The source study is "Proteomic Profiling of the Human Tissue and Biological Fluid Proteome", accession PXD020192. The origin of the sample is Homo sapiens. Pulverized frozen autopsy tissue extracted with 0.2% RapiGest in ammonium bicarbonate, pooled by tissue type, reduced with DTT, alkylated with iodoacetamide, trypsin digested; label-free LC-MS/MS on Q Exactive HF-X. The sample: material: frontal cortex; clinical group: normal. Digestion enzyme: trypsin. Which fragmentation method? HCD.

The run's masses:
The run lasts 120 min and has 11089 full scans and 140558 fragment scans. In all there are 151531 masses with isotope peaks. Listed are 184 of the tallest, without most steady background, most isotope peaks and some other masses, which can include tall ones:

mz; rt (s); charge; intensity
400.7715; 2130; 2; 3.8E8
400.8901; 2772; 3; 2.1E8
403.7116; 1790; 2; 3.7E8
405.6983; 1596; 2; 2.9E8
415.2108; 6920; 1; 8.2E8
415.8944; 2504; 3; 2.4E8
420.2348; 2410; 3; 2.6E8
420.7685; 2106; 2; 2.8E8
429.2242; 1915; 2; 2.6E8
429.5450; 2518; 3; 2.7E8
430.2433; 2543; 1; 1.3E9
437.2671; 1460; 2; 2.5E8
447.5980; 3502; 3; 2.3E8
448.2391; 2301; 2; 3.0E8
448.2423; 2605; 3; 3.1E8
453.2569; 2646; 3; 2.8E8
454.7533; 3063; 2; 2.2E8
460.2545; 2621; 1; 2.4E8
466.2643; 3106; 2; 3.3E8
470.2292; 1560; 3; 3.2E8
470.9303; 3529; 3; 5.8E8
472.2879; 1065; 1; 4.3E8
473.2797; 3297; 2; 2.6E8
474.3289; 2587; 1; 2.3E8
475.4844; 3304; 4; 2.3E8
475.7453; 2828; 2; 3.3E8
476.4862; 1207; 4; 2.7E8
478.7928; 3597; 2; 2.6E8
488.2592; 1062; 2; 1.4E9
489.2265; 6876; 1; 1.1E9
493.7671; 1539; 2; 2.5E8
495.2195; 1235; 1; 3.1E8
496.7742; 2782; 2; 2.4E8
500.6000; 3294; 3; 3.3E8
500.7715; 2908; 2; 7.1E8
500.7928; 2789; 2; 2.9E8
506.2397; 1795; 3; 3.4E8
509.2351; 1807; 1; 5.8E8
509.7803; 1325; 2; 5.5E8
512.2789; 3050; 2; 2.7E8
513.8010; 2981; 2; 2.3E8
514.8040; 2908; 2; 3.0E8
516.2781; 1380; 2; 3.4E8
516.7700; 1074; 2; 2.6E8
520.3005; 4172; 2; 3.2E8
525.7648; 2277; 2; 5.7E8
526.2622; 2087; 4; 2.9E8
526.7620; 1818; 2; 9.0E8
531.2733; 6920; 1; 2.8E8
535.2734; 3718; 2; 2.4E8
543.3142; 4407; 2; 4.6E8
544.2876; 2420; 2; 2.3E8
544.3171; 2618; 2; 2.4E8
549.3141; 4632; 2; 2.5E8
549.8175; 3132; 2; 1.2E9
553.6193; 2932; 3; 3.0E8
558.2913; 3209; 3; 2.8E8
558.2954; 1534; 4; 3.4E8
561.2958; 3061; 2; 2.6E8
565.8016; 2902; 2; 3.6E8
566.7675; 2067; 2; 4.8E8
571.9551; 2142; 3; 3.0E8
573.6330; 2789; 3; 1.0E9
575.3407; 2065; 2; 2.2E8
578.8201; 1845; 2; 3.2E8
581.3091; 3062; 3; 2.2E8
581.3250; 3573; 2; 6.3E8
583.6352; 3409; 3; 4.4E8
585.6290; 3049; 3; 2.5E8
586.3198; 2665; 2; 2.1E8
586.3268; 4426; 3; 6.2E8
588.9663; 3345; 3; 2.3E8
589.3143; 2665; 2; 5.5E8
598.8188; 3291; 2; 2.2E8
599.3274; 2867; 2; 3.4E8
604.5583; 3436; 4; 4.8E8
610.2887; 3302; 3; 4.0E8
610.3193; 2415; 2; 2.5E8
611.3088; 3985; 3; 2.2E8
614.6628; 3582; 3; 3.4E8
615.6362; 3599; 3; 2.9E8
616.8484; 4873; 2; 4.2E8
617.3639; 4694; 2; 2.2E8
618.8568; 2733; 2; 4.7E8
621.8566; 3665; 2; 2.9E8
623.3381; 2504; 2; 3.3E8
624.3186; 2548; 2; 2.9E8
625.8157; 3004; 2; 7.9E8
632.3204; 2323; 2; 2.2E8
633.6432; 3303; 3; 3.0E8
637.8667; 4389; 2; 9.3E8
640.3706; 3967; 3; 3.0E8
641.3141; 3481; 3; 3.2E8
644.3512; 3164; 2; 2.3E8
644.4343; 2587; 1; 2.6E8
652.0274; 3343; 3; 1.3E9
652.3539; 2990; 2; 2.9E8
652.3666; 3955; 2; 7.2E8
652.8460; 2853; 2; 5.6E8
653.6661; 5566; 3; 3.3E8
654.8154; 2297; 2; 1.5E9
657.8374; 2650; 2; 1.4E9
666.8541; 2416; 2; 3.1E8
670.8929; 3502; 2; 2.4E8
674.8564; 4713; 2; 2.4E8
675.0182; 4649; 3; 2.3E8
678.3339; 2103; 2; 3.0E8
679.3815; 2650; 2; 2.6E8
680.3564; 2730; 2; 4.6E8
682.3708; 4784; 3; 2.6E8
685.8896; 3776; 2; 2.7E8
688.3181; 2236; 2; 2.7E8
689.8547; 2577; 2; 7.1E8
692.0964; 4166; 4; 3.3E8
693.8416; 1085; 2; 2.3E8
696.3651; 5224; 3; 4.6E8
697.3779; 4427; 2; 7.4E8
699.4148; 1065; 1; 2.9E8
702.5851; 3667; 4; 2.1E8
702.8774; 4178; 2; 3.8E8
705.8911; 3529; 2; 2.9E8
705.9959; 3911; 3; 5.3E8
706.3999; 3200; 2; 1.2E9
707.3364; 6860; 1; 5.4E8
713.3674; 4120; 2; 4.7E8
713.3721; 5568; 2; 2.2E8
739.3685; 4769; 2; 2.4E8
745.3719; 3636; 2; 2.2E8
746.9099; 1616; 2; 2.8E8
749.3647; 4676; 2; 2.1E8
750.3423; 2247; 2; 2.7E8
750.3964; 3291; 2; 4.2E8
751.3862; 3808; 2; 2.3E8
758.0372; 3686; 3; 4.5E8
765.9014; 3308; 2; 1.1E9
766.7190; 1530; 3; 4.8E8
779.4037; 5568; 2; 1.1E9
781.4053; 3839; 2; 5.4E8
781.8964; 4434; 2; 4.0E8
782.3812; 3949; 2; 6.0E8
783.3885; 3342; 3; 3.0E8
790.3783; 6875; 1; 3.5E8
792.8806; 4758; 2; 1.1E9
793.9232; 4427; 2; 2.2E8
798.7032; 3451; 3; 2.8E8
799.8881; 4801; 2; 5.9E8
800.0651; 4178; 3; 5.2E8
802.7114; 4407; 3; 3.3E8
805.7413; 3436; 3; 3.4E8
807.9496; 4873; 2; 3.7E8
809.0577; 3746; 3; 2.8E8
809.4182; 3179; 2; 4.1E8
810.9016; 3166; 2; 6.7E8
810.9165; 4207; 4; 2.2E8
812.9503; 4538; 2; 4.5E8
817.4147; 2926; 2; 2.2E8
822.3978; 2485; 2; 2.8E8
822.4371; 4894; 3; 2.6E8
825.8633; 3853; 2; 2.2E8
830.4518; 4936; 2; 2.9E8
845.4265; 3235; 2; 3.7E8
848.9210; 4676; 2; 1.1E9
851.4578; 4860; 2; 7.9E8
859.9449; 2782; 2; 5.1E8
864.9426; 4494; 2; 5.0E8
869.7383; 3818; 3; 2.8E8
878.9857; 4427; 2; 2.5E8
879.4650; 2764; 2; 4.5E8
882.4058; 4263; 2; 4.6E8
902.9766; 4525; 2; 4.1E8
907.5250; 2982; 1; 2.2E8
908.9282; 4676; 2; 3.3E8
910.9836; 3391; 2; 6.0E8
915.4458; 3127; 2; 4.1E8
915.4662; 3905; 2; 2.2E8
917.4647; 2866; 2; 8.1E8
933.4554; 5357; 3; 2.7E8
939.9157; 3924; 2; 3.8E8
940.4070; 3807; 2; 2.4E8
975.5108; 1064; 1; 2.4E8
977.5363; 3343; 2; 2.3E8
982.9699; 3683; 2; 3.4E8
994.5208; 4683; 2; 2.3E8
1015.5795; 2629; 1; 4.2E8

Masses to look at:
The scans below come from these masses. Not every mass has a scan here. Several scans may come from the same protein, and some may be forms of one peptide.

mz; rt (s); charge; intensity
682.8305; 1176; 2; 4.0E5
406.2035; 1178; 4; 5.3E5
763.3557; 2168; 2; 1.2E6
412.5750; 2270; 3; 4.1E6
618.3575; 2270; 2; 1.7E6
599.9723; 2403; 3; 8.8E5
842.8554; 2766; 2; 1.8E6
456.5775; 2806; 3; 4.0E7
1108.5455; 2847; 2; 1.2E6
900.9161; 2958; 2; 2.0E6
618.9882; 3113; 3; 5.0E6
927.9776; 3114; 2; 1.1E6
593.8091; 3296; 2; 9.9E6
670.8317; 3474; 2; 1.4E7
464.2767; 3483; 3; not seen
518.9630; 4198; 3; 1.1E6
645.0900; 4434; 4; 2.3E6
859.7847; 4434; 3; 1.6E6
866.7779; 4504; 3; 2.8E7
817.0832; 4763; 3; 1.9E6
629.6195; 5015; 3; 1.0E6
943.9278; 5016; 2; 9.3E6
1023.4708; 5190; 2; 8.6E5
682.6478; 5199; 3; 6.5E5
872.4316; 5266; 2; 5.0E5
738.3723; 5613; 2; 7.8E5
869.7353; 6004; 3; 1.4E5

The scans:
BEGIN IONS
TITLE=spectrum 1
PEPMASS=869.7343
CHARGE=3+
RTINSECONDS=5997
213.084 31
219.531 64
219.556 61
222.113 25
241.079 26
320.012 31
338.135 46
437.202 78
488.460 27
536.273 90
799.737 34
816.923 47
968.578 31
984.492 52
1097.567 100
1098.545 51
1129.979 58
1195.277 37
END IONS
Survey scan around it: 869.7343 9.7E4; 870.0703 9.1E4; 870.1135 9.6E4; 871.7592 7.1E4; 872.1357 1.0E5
Peptide call: DPAGC(+57.02)LNEGMAPPTPPKNPEEEQK selected as M+1
Est. probability: 35%
Also possible: another sequence or form, 65%
Fragment assignments: y7²⁺ = 437.202 | y9 = 1098.545 | b2 = 213.084

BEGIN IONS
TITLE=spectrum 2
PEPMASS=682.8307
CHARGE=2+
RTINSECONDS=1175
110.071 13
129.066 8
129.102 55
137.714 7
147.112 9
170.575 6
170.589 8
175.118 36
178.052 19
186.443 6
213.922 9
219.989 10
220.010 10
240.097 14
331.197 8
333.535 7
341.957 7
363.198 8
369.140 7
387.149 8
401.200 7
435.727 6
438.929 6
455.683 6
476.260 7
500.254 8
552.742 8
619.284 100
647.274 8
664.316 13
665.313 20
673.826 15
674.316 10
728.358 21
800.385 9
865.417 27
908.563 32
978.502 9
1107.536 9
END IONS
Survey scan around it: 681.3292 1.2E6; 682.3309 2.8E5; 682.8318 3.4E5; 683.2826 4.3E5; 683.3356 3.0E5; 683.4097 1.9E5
Peptide call: EQELHDIHSTR
Est. probability: 99%
Fragment assignments: b5-H2O = 619.284 | y1 = 175.118 | b7 = 865.417 | y6 = 728.358 | prec-H2O²⁺ = 673.826 | b2-H2O = 240.097 | H immonium = 110.071 | prec-NH3²⁺ = 674.316 | y9 = 1107.536 | y8 = 978.502 | y4 = 500.254 | y3 = 363.198 | b3 = 387.149 | b3-H2O = 369.140

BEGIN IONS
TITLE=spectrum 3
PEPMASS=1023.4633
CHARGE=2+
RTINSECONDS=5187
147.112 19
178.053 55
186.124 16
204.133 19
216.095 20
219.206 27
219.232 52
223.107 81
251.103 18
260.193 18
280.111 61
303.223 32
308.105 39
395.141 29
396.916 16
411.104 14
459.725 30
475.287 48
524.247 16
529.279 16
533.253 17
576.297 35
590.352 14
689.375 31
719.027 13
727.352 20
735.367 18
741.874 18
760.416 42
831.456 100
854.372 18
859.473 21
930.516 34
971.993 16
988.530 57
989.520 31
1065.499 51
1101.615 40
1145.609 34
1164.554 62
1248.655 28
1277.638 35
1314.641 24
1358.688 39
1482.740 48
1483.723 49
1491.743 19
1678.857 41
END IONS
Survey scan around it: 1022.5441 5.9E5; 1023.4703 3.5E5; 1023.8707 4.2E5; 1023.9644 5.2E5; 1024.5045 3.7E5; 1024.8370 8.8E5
Peptide call: C(+57.02)FSC(+57.02)DQFIEGEVVSALGK
Est. probability: 90%
Fragment assignments: a2 = 280.111 | y10 = 988.530 | y5 = 475.287 | y11 = 1101.615 | b2 = 308.105 | b3 = 395.141 | y9 = 859.473 | y1 = 147.112 | y14 = 1491.743 | y2 = 204.133 | y2-H2O = 186.124

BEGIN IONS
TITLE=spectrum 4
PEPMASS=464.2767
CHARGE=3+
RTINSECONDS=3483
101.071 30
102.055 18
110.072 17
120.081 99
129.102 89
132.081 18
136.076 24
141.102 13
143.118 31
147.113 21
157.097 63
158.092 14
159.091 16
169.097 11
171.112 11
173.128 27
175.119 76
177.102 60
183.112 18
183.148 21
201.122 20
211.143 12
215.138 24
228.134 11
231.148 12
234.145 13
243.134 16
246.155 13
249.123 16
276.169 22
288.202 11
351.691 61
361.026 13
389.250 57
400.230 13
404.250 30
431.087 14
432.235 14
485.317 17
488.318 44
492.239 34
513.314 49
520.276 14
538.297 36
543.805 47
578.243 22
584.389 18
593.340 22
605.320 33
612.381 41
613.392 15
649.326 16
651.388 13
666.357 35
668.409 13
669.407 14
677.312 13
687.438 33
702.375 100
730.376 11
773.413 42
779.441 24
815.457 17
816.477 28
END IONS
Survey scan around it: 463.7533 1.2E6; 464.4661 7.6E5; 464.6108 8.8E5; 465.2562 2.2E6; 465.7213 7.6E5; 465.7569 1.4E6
Peptide call: RAATIVLQSYLR
Est. probability: 99%
Fragment assignments: y1 = 175.119 | b5 = 513.314 | b10-NH3²⁺ = 543.805 | b6 = 612.381 | y4 = 538.297 | y5 = 666.357 | Q immonium = 101.071 | y6 = 779.441 | Y immonium = 136.076 | a6 = 584.389 | a5 = 485.317 | y5-NH3 = 649.326 | y1-NH3 = 158.092 | b4 = 400.230 | y2 = 288.202

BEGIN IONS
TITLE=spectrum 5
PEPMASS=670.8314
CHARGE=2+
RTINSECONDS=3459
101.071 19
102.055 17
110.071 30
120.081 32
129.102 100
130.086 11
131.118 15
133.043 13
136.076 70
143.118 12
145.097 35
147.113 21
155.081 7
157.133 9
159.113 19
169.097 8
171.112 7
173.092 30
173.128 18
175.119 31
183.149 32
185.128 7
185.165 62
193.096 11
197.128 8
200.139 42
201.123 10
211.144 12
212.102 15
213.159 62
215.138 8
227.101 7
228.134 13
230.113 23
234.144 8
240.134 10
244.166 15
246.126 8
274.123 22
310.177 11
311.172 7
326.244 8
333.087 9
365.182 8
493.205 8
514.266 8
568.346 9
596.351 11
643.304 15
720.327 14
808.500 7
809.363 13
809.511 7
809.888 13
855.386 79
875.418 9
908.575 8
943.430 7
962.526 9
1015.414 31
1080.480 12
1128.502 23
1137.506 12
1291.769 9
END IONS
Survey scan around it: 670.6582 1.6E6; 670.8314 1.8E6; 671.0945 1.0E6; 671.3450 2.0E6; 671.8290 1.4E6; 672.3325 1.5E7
Peptide call: LVIC(+57.02)PDEGFYK
Est. probability: 99%
Fragment assignments: y1-H2O = 129.102 | y7 = 855.386 | Y immonium = 136.076 | b2 = 213.159 | a2 = 185.165 | F immonium = 120.081 | y8 = 1015.414 | y9 = 1128.502 | y1 = 147.113 | E immonium = 102.055 | y5 = 643.304 | C(cam) immonium = 133.043 | y1-NH3 = 130.086 | y2 = 310.177 | y4 = 514.266 | b3 = 326.244

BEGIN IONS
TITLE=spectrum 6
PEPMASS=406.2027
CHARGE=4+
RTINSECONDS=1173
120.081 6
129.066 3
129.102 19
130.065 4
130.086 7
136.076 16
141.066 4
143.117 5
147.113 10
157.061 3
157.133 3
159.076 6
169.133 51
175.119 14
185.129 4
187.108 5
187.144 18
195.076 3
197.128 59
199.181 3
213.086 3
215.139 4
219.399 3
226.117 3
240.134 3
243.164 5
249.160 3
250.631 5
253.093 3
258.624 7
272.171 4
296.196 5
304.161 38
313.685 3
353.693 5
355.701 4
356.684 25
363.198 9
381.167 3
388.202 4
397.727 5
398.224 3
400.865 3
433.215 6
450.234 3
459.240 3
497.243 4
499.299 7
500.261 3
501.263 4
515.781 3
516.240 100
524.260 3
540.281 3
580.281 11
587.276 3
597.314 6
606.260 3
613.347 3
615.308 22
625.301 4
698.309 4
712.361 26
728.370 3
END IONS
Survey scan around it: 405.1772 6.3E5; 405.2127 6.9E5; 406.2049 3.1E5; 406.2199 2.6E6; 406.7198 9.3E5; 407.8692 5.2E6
Relative to scan 2, the neutral mass is about 257.13 Da heavier. Shared peaks include that scan's y1, y3, y4 and y6.
Peptide call: KEEQELHDIHSTR
Est. probability: 80%
Also possible: another sequence or form, 20%
Fragment assignments: y1 = 175.119 | y3 = 363.198 | y7²⁺ = 433.215 | y4²⁺ = 250.631 | b4-H2O = 497.243 | y4 = 500.261 | y5 = 613.347 | b2-H2O = 240.134 | y6 = 728.370

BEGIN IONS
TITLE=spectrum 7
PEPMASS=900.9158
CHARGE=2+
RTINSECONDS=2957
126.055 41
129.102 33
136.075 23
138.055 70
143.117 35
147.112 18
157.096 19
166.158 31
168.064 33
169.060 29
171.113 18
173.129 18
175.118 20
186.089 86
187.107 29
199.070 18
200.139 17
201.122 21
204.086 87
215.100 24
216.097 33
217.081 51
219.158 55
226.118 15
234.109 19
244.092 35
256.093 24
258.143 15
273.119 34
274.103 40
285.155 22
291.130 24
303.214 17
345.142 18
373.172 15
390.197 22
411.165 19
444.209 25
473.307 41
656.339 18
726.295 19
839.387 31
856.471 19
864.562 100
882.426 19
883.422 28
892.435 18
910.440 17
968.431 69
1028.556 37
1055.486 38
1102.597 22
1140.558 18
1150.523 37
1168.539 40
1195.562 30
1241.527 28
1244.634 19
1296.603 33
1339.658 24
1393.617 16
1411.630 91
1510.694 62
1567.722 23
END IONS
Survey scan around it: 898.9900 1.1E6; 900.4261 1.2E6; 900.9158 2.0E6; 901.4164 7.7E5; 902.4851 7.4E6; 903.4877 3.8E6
Peptide call: GISEDSHLESLQDVGQS
Est. probability: 99%
Fragment assignments: b13 = 1411.630 | b9 = 968.431 | b14 = 1510.694 | y2-NH3 = 217.081 | y3-NH3 = 274.103 | b11 = 1168.539 | b11-H2O = 1150.523 | a2 = 143.117 | y3-H2O = 273.119 | y2-H2O = 216.097 | b12 = 1296.603 | b8 = 839.387 | y11-NH3 = 1195.562 | int SLQD = 444.209 | y3 = 291.130 | b15 = 1567.722 | int VGQ = 285.155 | y4 = 390.197 | b7 = 726.295 | y2 = 234.109 | b2 = 171.113 | b13-H2O = 1393.617 | b3 = 258.143 | y4-NH3 = 373.172

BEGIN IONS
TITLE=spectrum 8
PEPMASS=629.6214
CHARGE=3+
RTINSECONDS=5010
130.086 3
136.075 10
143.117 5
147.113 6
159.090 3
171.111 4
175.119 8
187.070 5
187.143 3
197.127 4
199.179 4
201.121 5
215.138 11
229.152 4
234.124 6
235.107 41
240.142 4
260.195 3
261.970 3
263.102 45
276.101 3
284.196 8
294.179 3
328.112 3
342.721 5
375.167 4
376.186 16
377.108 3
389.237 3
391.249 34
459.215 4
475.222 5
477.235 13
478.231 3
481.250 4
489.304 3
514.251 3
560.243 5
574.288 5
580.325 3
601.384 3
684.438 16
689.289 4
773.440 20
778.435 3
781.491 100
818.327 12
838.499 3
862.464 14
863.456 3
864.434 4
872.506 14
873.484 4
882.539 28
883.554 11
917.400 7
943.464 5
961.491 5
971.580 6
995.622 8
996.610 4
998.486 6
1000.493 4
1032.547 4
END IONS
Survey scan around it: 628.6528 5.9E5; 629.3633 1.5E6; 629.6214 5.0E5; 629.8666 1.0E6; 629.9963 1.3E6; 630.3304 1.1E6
Peptide call: TC(+57.02)DISFSDPDDLLNFK
Est. probability: 90%
Fragment assignments: y1 = 147.113 | y8 = 961.491 | y8-H2O = 943.464 | y7 = 864.434 | y8²⁺ = 481.250 | y2 = 294.179 | b3 = 377.108 | y1-NH3 = 130.086
Probably co-isolated: DFLTPPLLSVR (2+, m/z 629.36): y1 = 175.119 | b2 = 263.102 | b3 = 376.186 | y6 = 684.438 | y7 = 781.491 | y8 = 882.539 | y9 = 995.622

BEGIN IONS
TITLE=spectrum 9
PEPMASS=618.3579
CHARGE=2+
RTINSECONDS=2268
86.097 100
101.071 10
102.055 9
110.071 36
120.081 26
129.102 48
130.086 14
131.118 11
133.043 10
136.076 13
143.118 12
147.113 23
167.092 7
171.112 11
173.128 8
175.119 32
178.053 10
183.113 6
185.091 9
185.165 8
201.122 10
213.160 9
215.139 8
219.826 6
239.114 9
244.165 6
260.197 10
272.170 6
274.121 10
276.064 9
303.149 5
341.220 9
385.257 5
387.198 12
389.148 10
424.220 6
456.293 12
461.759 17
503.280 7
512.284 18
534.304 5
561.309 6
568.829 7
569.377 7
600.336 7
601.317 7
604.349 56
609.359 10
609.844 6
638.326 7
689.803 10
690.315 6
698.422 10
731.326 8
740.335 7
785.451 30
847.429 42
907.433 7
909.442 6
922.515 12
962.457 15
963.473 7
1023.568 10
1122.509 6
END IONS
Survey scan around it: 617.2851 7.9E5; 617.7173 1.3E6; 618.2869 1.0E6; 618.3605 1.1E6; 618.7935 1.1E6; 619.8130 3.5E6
Peptide call: VLTHSELAPLR
Est. probability: 99%
Fragment assignments: L/I immonium = 86.097 | H immonium = 110.071 | y1 = 175.119 | y7 = 785.451 | y9²⁺ = 512.284 | y8²⁺ = 461.759 | y8 = 922.515 | y4 = 456.293 | prec-H2O²⁺ = 609.359 | y6 = 698.422 | y9 = 1023.568 | E immonium = 102.055 | b2 = 213.160 | a2 = 185.165 | y9-H2O²⁺ = 503.280 | y10²⁺ = 568.829 | y5 = 569.377 | prec-NH3²⁺ = 609.844 | y3 = 385.257

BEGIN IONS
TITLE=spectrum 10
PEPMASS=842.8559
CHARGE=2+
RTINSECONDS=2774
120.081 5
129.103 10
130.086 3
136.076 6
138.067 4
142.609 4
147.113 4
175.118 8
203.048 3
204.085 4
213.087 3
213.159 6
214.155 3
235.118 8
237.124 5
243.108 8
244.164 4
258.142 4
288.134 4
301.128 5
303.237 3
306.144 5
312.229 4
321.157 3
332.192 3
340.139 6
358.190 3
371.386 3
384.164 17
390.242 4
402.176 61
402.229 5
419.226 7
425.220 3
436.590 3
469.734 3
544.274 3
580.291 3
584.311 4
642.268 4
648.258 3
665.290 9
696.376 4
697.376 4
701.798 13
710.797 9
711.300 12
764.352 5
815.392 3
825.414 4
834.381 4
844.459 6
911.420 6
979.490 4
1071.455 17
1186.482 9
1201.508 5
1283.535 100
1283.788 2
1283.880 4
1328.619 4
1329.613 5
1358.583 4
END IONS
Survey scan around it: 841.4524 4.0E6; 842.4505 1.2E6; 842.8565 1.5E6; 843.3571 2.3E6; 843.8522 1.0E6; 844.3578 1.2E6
Peptide call: TYHPDC(+57.02)FVC(+57.02)AVC(+57.02)R
Est. probability: 99%
Fragment assignments: y10 = 1283.535 | b3 = 402.176 | y8 = 1071.455 | b3-H2O = 384.164 | y11-H2O²⁺ = 701.798 | y11²⁺+i = 711.300 | y11²⁺ = 710.797 | y5 = 665.290 | y9 = 1186.482 | y1 = 175.118 | int HP = 235.118 | y7 = 911.420 | Y immonium = 136.076 | int YH = 301.128 | y6 = 764.352 | F immonium = 120.081 | a2 = 237.124 | y10²⁺ = 642.268 | y5-NH3 = 648.258 | int PD = 213.087

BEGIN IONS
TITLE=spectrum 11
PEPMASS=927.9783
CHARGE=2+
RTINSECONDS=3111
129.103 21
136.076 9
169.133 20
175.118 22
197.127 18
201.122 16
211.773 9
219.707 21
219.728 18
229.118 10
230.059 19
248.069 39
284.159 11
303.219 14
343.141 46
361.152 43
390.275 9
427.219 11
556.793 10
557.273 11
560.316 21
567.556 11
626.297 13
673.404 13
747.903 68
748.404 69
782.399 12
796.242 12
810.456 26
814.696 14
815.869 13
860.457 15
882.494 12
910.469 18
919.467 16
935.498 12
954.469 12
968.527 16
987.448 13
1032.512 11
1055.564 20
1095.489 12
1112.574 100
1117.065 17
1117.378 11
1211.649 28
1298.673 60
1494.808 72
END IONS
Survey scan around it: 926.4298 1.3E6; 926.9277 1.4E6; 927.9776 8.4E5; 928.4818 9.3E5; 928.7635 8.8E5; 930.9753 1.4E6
Peptide call: C(+57.02)SLPVSVGSSAHLSQGLR
Est. probability: 99%
Fragment assignments: y11 = 1112.574 | y15 = 1494.808 | y15²⁺+i = 748.404 | y15²⁺ = 747.903 | y13 = 1298.673 | b3-H2O = 343.141 | b3 = 361.152 | b2 = 248.069 | y12 = 1211.649 | y7 = 810.456 | y1 = 175.118 | y5 = 560.316 | int PV-CO = 169.133 | y10 = 1055.564 | b2-H2O = 230.059 | int PV = 197.127 | prec-NH3²⁺ = 919.467 | int SL = 201.122 | y9 = 968.527 | y6 = 673.404 | b6-H2O = 626.297 | b5 = 557.273 | int PVS = 284.159 | y11²⁺ = 556.793

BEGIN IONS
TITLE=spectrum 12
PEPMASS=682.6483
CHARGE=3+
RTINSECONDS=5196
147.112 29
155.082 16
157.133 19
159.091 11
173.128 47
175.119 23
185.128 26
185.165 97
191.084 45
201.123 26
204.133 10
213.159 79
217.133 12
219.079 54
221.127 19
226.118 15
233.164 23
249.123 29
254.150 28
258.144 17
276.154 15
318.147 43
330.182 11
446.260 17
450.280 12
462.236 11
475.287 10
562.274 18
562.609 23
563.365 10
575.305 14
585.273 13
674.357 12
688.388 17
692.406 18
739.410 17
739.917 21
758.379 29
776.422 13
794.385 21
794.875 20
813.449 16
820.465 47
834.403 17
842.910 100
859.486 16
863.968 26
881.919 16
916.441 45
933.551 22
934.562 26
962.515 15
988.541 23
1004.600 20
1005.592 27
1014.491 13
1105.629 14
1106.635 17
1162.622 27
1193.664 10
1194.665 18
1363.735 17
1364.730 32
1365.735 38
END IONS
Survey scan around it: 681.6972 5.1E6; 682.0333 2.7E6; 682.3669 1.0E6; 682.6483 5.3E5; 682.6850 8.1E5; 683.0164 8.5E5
The same neutral mass as scan 3, at another charge and at about the same time. Recurring here: that scan's y1, y2, y5 and y9.
Peptide call: C(+57.02)FSC(+57.02)DQFIEGEVVSALGK
Est. probability: 90%
Fragment assignments: y1 = 147.112 | y9 = 859.486 | y2 = 204.133 | y5 = 475.287

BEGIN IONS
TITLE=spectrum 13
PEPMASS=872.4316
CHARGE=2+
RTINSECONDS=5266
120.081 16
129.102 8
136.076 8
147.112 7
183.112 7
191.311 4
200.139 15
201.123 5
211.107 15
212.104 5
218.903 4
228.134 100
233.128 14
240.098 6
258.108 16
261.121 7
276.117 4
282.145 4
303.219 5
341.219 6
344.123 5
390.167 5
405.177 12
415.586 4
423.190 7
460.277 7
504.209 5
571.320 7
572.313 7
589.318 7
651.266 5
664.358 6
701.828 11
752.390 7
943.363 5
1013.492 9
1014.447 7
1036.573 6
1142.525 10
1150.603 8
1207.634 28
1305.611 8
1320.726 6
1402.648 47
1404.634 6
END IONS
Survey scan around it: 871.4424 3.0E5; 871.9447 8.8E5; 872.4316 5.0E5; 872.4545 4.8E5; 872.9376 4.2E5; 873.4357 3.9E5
Peptide call: LNIPYENFYEALEK selected as M+1
Est. probability: 99%
Fragment assignments: b2 = 228.134 | y11 = 1402.648 | F immonium = 120.081 | b2-NH3 = 211.107 | a2 = 200.139 | int PY-CO = 233.128 | y11²⁺ = 701.828 | y9 = 1142.525 | y8 = 1013.492 | y1-H2O = 129.102 | y10 = 1305.611 | Y immonium = 136.076 | y4 = 460.277 | int PY = 261.121 | y5 = 589.318 | y6 = 752.390 | y1 = 147.112 | b3 = 341.219 | int PYE = 390.167 | int PYEN = 504.209

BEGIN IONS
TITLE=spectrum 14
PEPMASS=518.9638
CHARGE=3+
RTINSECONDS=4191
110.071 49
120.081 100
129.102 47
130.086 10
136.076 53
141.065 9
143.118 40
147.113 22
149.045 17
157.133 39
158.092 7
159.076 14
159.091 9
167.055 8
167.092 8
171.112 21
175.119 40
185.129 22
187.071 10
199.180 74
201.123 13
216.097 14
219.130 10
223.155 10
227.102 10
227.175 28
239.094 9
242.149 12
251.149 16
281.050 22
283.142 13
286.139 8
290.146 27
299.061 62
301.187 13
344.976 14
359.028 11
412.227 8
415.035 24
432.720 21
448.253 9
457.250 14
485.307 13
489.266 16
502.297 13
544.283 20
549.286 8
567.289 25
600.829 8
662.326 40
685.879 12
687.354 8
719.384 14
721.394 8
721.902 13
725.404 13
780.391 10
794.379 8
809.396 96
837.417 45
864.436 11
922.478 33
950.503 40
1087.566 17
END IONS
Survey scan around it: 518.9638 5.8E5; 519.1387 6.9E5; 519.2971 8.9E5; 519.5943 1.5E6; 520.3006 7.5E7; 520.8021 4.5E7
Peptide call: LAGILHLGNVGFTSR
Est. probability: 99%
Fragment assignments: F immonium = 120.081 | H immonium = 110.071 | y8 = 837.417 | y1 = 175.119 | y9 = 950.503 | a2 = 157.133 | y5 = 567.289 | b2 = 185.129 | y10²⁺ = 544.283 | y10 = 1087.566 | y14²⁺+i = 721.902 | b3 = 242.149 | y13²⁺ = 685.879 | y7 = 780.391 | y5-H2O = 549.286 | y14²⁺ = 721.394 | y11²⁺ = 600.829 | y1-NH3 = 158.092

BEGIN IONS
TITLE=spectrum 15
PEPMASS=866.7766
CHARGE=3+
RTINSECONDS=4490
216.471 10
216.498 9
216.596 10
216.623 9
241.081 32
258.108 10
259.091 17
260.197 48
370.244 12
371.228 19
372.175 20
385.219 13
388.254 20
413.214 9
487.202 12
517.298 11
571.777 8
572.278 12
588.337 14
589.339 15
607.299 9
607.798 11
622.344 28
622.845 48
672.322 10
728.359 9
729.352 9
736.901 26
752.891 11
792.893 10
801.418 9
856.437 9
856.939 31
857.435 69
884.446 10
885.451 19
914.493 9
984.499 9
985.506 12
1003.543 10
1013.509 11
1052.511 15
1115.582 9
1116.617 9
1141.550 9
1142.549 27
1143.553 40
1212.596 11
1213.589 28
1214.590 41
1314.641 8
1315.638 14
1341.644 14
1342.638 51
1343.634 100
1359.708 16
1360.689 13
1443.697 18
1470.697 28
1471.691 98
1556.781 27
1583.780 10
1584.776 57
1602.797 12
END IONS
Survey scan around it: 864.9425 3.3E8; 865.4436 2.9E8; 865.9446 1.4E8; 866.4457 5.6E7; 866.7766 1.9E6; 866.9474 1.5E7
Peptide call: unidentified

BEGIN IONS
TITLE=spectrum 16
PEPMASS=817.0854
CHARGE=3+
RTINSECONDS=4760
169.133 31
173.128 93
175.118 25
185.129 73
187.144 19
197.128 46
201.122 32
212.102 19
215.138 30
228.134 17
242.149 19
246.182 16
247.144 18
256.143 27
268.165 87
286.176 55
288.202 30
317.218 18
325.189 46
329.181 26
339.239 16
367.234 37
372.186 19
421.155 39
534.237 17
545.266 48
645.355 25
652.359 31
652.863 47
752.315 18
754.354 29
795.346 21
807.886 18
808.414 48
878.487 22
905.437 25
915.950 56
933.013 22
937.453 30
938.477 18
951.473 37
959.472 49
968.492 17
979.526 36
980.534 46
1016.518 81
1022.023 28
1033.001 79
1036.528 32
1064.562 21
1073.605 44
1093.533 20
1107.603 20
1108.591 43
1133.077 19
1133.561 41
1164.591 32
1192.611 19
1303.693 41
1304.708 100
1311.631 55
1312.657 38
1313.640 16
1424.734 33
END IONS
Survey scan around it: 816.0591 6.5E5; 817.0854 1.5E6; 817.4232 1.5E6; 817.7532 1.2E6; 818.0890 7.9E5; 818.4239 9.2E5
Peptide call: AITVFSPDGHLFQVEYAQEAVK
Est. probability: 99%
Fragment assignments: b3-H2O = 268.165 | y18²⁺ = 1033.001 | b2 = 185.129 | y16²⁺ = 915.950 | b3 = 286.176 | y17²⁺ = 959.472 | y7 = 808.414 | b4-H2O = 367.234 | y12 = 1424.734 | y9 = 1036.528 | y10 = 1164.591 | y8 = 937.453 | y6 = 645.355 | b20-H2O²⁺ = 1093.533 | y20²⁺ = 1133.077 | y3 = 317.218 | b17²⁺ = 938.477 | y2 = 246.182

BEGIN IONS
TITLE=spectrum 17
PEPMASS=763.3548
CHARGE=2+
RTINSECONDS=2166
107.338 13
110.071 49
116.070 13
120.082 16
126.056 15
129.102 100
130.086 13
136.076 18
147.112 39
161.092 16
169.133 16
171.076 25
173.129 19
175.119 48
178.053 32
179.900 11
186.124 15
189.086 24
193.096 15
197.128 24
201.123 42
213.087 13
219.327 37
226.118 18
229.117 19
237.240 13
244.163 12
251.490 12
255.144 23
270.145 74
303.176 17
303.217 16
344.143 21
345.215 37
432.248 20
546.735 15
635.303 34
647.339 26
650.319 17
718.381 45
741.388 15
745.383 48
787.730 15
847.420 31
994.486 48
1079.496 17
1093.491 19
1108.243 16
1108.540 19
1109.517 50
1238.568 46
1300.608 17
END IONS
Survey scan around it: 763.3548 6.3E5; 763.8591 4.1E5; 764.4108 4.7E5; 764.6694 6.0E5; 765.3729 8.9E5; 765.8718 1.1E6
Peptide call: STVEDFEANTSPTK
Est. probability: 99%
Fragment assignments: y1-H2O = 129.102 | b3-H2O = 270.145 | y10 = 1109.517 | y9 = 994.486 | y11 = 1238.568 | y7 = 718.381 | y1 = 147.112 | y3 = 345.215 | y8 = 847.420 | y6 = 647.339 | b2-H2O = 171.076 | b2 = 189.086 | y4 = 432.248 | a2 = 161.092 | F immonium = 120.082 | y1-NH3 = 130.086

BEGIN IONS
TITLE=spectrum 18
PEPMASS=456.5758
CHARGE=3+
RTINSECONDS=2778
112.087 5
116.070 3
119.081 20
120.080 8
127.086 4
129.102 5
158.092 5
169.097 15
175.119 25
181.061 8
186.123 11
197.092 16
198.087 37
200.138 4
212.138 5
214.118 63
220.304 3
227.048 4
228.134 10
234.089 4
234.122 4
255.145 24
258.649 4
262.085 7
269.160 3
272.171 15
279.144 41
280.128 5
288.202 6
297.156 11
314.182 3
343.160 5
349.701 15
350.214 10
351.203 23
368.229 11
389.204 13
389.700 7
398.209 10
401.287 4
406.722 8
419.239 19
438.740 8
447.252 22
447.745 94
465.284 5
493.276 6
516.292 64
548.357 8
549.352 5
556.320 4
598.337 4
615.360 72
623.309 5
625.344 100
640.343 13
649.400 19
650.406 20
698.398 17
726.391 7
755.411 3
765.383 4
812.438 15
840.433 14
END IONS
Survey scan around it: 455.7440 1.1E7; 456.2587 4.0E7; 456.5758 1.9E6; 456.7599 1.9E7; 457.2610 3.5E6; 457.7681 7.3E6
Peptide call: KVVEELGGHM(+15.99)PR
Est. probability: 80%
Also possible: another sequence or form, 20%
Fragment assignments: y1 = 175.119 | y2-NH3 = 255.145 | b6 = 698.398 | y2 = 272.171 | b6²⁺ = 349.701 | b8 = 812.438 | b8-NH3²⁺ = 398.209 | b8²⁺ = 406.722 | y1-NH3 = 158.092 | R-NH3 immonium = 112.087 | b7 = 755.411

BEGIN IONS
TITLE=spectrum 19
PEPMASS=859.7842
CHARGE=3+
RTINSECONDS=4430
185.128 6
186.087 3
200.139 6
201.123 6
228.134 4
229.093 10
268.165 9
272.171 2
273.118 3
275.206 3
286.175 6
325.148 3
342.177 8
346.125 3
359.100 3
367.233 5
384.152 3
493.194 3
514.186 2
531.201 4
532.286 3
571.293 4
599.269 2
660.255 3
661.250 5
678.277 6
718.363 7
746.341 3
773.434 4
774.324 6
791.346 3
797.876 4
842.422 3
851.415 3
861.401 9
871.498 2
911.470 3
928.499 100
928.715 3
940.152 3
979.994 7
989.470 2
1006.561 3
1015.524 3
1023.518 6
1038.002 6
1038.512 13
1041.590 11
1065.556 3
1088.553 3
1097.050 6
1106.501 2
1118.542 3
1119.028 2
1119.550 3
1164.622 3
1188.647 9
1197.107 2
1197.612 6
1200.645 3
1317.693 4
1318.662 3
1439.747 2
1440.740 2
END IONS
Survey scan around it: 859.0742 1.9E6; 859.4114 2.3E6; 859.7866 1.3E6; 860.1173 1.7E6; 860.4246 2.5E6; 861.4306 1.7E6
Compared with scan 16, the neutral mass is about 128.10 Da heavier. Recurring here: that scan's b2 and b3. Shifted by that mass, divided by the ion's charge: scan 16's y8 to 1065.556 (y9 here), y9 to 1164.622 (y10 here), y16²⁺ to 979.994 (y17²⁺ here), y17²⁺ to 1023.518 (y18²⁺ here), y18²⁺ to 1097.050 (y19²⁺ here).
Peptide call: AITVFSPDGHLFQVEYAQEAVKK
Est. probability: 90%
Fragment assignments: b3-H2O = 268.165 | y17²⁺ = 979.994 | y18²⁺ = 1023.518 | y21²⁺+i = 1197.612 | y19²⁺ = 1097.050 | b2 = 185.128 | b3 = 286.175 | b4-H2O = 367.233 | y9 = 1065.556 | y2 = 275.206 | y10 = 1164.622 | y12+i = 1440.740 | y12 = 1439.747 | y21²⁺ = 1197.107
Probably co-isolated: ANSEEFIPIFANNPR (2+, m/z 859.93): b2 = 186.087 | y2 = 272.171 | b3 = 273.118 | b5 = 531.201 | y5 = 571.293 | y6 = 718.363 | y8 = 928.499 | y10 = 1188.647 | y11 = 1317.693

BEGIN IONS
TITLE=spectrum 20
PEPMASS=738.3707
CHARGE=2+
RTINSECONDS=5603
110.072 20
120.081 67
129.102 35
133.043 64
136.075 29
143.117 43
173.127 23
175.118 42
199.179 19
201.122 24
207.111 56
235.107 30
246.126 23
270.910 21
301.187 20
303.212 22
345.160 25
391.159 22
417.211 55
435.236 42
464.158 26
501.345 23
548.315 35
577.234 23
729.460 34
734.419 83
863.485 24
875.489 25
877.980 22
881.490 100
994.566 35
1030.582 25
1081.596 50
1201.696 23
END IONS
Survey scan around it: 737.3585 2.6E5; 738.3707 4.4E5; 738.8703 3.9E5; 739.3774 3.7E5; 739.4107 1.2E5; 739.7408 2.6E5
Peptide call: SFC(+57.02)SIFSVLPYR
Est. probability: 99%
Fragment assignments: y7 = 881.490 | y6 = 734.419 | F immonium = 120.081 | C(cam) immonium = 133.043 | a2 = 207.111 | y9 = 1081.596 | y3 = 435.236 | y1 = 175.118 | y4 = 548.315 | y8 = 994.566 | b2 = 235.107 | Y immonium = 136.075 | b4-H2O = 464.158 | y7-H2O = 863.485 | int SI = 201.122 | int SI-CO = 173.127 | b5-H2O = 577.234

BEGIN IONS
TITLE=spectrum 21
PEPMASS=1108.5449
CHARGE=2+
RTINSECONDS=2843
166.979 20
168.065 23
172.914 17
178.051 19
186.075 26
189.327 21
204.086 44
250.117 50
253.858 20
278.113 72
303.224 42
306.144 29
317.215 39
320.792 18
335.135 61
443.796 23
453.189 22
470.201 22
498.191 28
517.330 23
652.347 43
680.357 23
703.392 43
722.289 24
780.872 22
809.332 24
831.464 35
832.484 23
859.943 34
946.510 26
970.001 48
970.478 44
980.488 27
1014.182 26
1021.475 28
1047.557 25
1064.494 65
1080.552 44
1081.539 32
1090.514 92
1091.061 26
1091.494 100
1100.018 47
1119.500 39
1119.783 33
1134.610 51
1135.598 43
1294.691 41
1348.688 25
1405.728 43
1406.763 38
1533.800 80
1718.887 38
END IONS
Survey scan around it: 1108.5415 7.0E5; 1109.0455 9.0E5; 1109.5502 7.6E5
Peptide call: (+57.02)-GYGYGQGAGTLSTDKGESLGIK
Est. probability: 70%
Also possible: another sequence or form, 30%
Fragment assignments: y16 = 1533.800 | b2 = 278.113 | b11-H2O = 1064.494 | b3 = 335.135 | y11 = 1134.610 | a2 = 250.117 | y20²⁺ = 970.001 | prec-NH3²⁺ = 1100.018 | y7 = 703.392 | y14 = 1405.728 | y3 = 317.215 | y18 = 1718.887 | y18²⁺ = 859.943 | b4 = 498.191 | y9 = 946.510 | y10 = 1047.557 | b7-H2O = 722.289 | y5 = 517.330 | a4 = 470.201

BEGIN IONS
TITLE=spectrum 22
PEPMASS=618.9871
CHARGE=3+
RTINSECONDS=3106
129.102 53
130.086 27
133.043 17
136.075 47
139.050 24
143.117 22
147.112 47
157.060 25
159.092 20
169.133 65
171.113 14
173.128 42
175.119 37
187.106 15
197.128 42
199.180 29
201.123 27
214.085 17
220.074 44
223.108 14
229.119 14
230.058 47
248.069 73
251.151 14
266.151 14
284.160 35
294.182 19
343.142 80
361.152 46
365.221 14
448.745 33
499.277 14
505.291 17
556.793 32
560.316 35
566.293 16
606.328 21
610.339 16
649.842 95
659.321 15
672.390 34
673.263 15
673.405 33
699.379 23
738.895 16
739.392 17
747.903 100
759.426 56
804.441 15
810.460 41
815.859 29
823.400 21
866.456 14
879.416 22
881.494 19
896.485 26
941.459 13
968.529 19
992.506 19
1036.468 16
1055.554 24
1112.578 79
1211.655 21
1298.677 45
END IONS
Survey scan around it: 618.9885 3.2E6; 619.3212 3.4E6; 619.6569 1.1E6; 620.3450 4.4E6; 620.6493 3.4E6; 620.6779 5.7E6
Same neutral mass as scan 11, in a different charge state and at about the same time. Shared peaks include that scan's y7, y9, y10, y11, y11²⁺, y12, y13 and y15²⁺.
Peptide call: C(+57.02)SLPVSVGSSAHLSQGLR
Est. probability: 99%
Fragment assignments: y15²⁺ = 747.903 | y13²⁺ = 649.842 | b3-H2O = 343.142 | y11 = 1112.578 | b2 = 248.069 | int PV-CO = 169.133 | b2-H2O = 230.058 | b3 = 361.152 | y13 = 1298.677 | a2 = 220.074 | int SL-CO = 173.128 | int PV = 197.128 | y7 = 810.460 | y1 = 175.119 | y5 = 560.316 | int PVS = 284.160 | y6 = 673.405 | y11²⁺ = 556.793 | int SL = 201.123 | y10 = 1055.554 | y14²⁺ = 699.379 | int GL-CO = 143.117 | y12²⁺ = 606.328 | y12 = 1211.655 | y8 = 881.494 | y9 = 968.529 | a1 = 133.043 | y15-NH3²⁺ = 739.392 | y15-H2O²⁺ = 738.895 | int VS = 187.106 | y16²⁺ = 804.441 | int GL = 171.113 | int HL = 251.151 | int PVS-H2O = 266.151

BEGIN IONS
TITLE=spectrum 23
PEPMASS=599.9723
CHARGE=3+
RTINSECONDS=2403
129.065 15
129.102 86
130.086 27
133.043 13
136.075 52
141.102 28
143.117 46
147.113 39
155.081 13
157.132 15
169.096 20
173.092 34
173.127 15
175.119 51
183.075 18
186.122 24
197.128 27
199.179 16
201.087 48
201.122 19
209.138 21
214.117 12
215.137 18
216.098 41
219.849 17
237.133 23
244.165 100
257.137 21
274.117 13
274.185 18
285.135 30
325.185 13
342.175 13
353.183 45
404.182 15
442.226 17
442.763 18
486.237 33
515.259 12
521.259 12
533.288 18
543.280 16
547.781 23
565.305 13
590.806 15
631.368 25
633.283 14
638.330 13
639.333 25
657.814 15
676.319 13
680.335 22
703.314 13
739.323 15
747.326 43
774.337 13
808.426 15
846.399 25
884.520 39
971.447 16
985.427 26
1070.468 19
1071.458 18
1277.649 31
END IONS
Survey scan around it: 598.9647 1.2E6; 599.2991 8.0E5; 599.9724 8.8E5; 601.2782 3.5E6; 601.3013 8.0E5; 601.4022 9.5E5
Peptide call: HFHVPDTGVKDNIYR
Est. probability: 99%
Fragment assignments: Y immonium = 136.075 | y1 = 175.119 | y11 = 1277.649 | b2 = 285.135 | y11²⁺ = 639.333 | y5 = 680.335 | a2 = 257.137 | y9²⁺ = 533.288 | y6 = 808.426 | y10²⁺ = 590.806 | b3-H2O = 404.182 | y4 = 565.305 | b4 = 521.259

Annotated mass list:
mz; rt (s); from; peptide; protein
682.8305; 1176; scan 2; EQELHDIHSTR; GPM6A
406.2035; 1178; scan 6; KEEQELHDIHSTR (uncertain); GPM6A, if the peptide is right
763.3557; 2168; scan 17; STVEDFEANTSPTK; FAM171B
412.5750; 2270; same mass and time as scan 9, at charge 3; VLTHSELAPLR; SPARCL1
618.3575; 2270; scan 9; VLTHSELAPLR; SPARCL1
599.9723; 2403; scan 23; HFHVPDTGVKDNIYR; ABLIM2
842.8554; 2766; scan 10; TYHPDC(+57.02)FVC(+57.02)AVC(+57.02)R; ABLIM2
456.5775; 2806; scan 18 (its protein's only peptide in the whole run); KVVEELGGHM(+15.99)PR (uncertain); MUTYH, if the peptide is right (rests on one peptide)
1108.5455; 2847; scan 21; (+57.02)-GYGYGQGAGTLSTDKGESLGIK (uncertain); CSRP1, if the peptide is right
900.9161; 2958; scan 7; GISEDSHLESLQDVGQS; MAP4
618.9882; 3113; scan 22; C(+57.02)SLPVSVGSSAHLSQGLR; ABLIM2
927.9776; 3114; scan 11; C(+57.02)SLPVSVGSSAHLSQGLR; ABLIM2
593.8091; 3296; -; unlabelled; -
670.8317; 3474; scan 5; LVIC(+57.02)PDEGFYK; UBE2M
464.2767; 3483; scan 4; RAATIVLQSYLR; MYO5A
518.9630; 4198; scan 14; LAGILHLGNVGFTSR; MYO5A
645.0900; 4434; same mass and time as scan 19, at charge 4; AITVFSPDGHLFQVEYAQEAVKK; PSMA7 (or a close relative)
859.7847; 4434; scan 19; AITVFSPDGHLFQVEYAQEAVKK; PSMA7 (or a close relative)
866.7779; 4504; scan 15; unlabelled; -
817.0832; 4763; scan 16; AITVFSPDGHLFQVEYAQEAVK; PSMA7 (or a close relative)
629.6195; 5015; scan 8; TC(+57.02)DISFSDPDDLLNFK; UBE2M
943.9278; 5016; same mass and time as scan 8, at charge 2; TC(+57.02)DISFSDPDDLLNFK; UBE2M
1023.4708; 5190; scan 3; C(+57.02)FSC(+57.02)DQFIEGEVVSALGK; ABLIM2
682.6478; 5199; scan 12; C(+57.02)FSC(+57.02)DQFIEGEVVSALGK; ABLIM2
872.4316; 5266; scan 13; LNIPYENFYEALEK selected as M+1; PCSK1
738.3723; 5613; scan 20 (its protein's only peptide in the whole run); SFC(+57.02)SIFSVLPYR; CABLES1 (rests on one peptide)
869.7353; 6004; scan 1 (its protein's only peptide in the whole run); DPAGC(+57.02)LNEGMAPPTPPKNPEEEQK selected as M+1 (only a guess); KALRN, if the peptide is right (rests on one peptide)

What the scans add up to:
- Scans 3, 10, 11, 12, 22 and 23: 4 peptides of Actin-binding LIM protein 2 (ABLIM2, Q6H8Q1). These scans cover residues 83-113, 134-151 and 419-433 of its 611 residues.
- Scans 4 and 14: 2 peptides of Unconventional myosin-Va (MYO5A, Q9Y4I1). These scans cover residues 329-343 and 838-849 of its 1855 residues.
- Scans 5 and 8: 2 peptides of NEDD8-conjugating enzyme Ubc12 (UBE2M, P61081). These scans cover residues 46-72 of its 183 residues.
- Scans 16 and 19: 2 peptides of Proteasome subunit alpha type-7 (PSMA7, O14818). These scans cover residues 6-28 of its 248 residues. Each could also come from a close relative.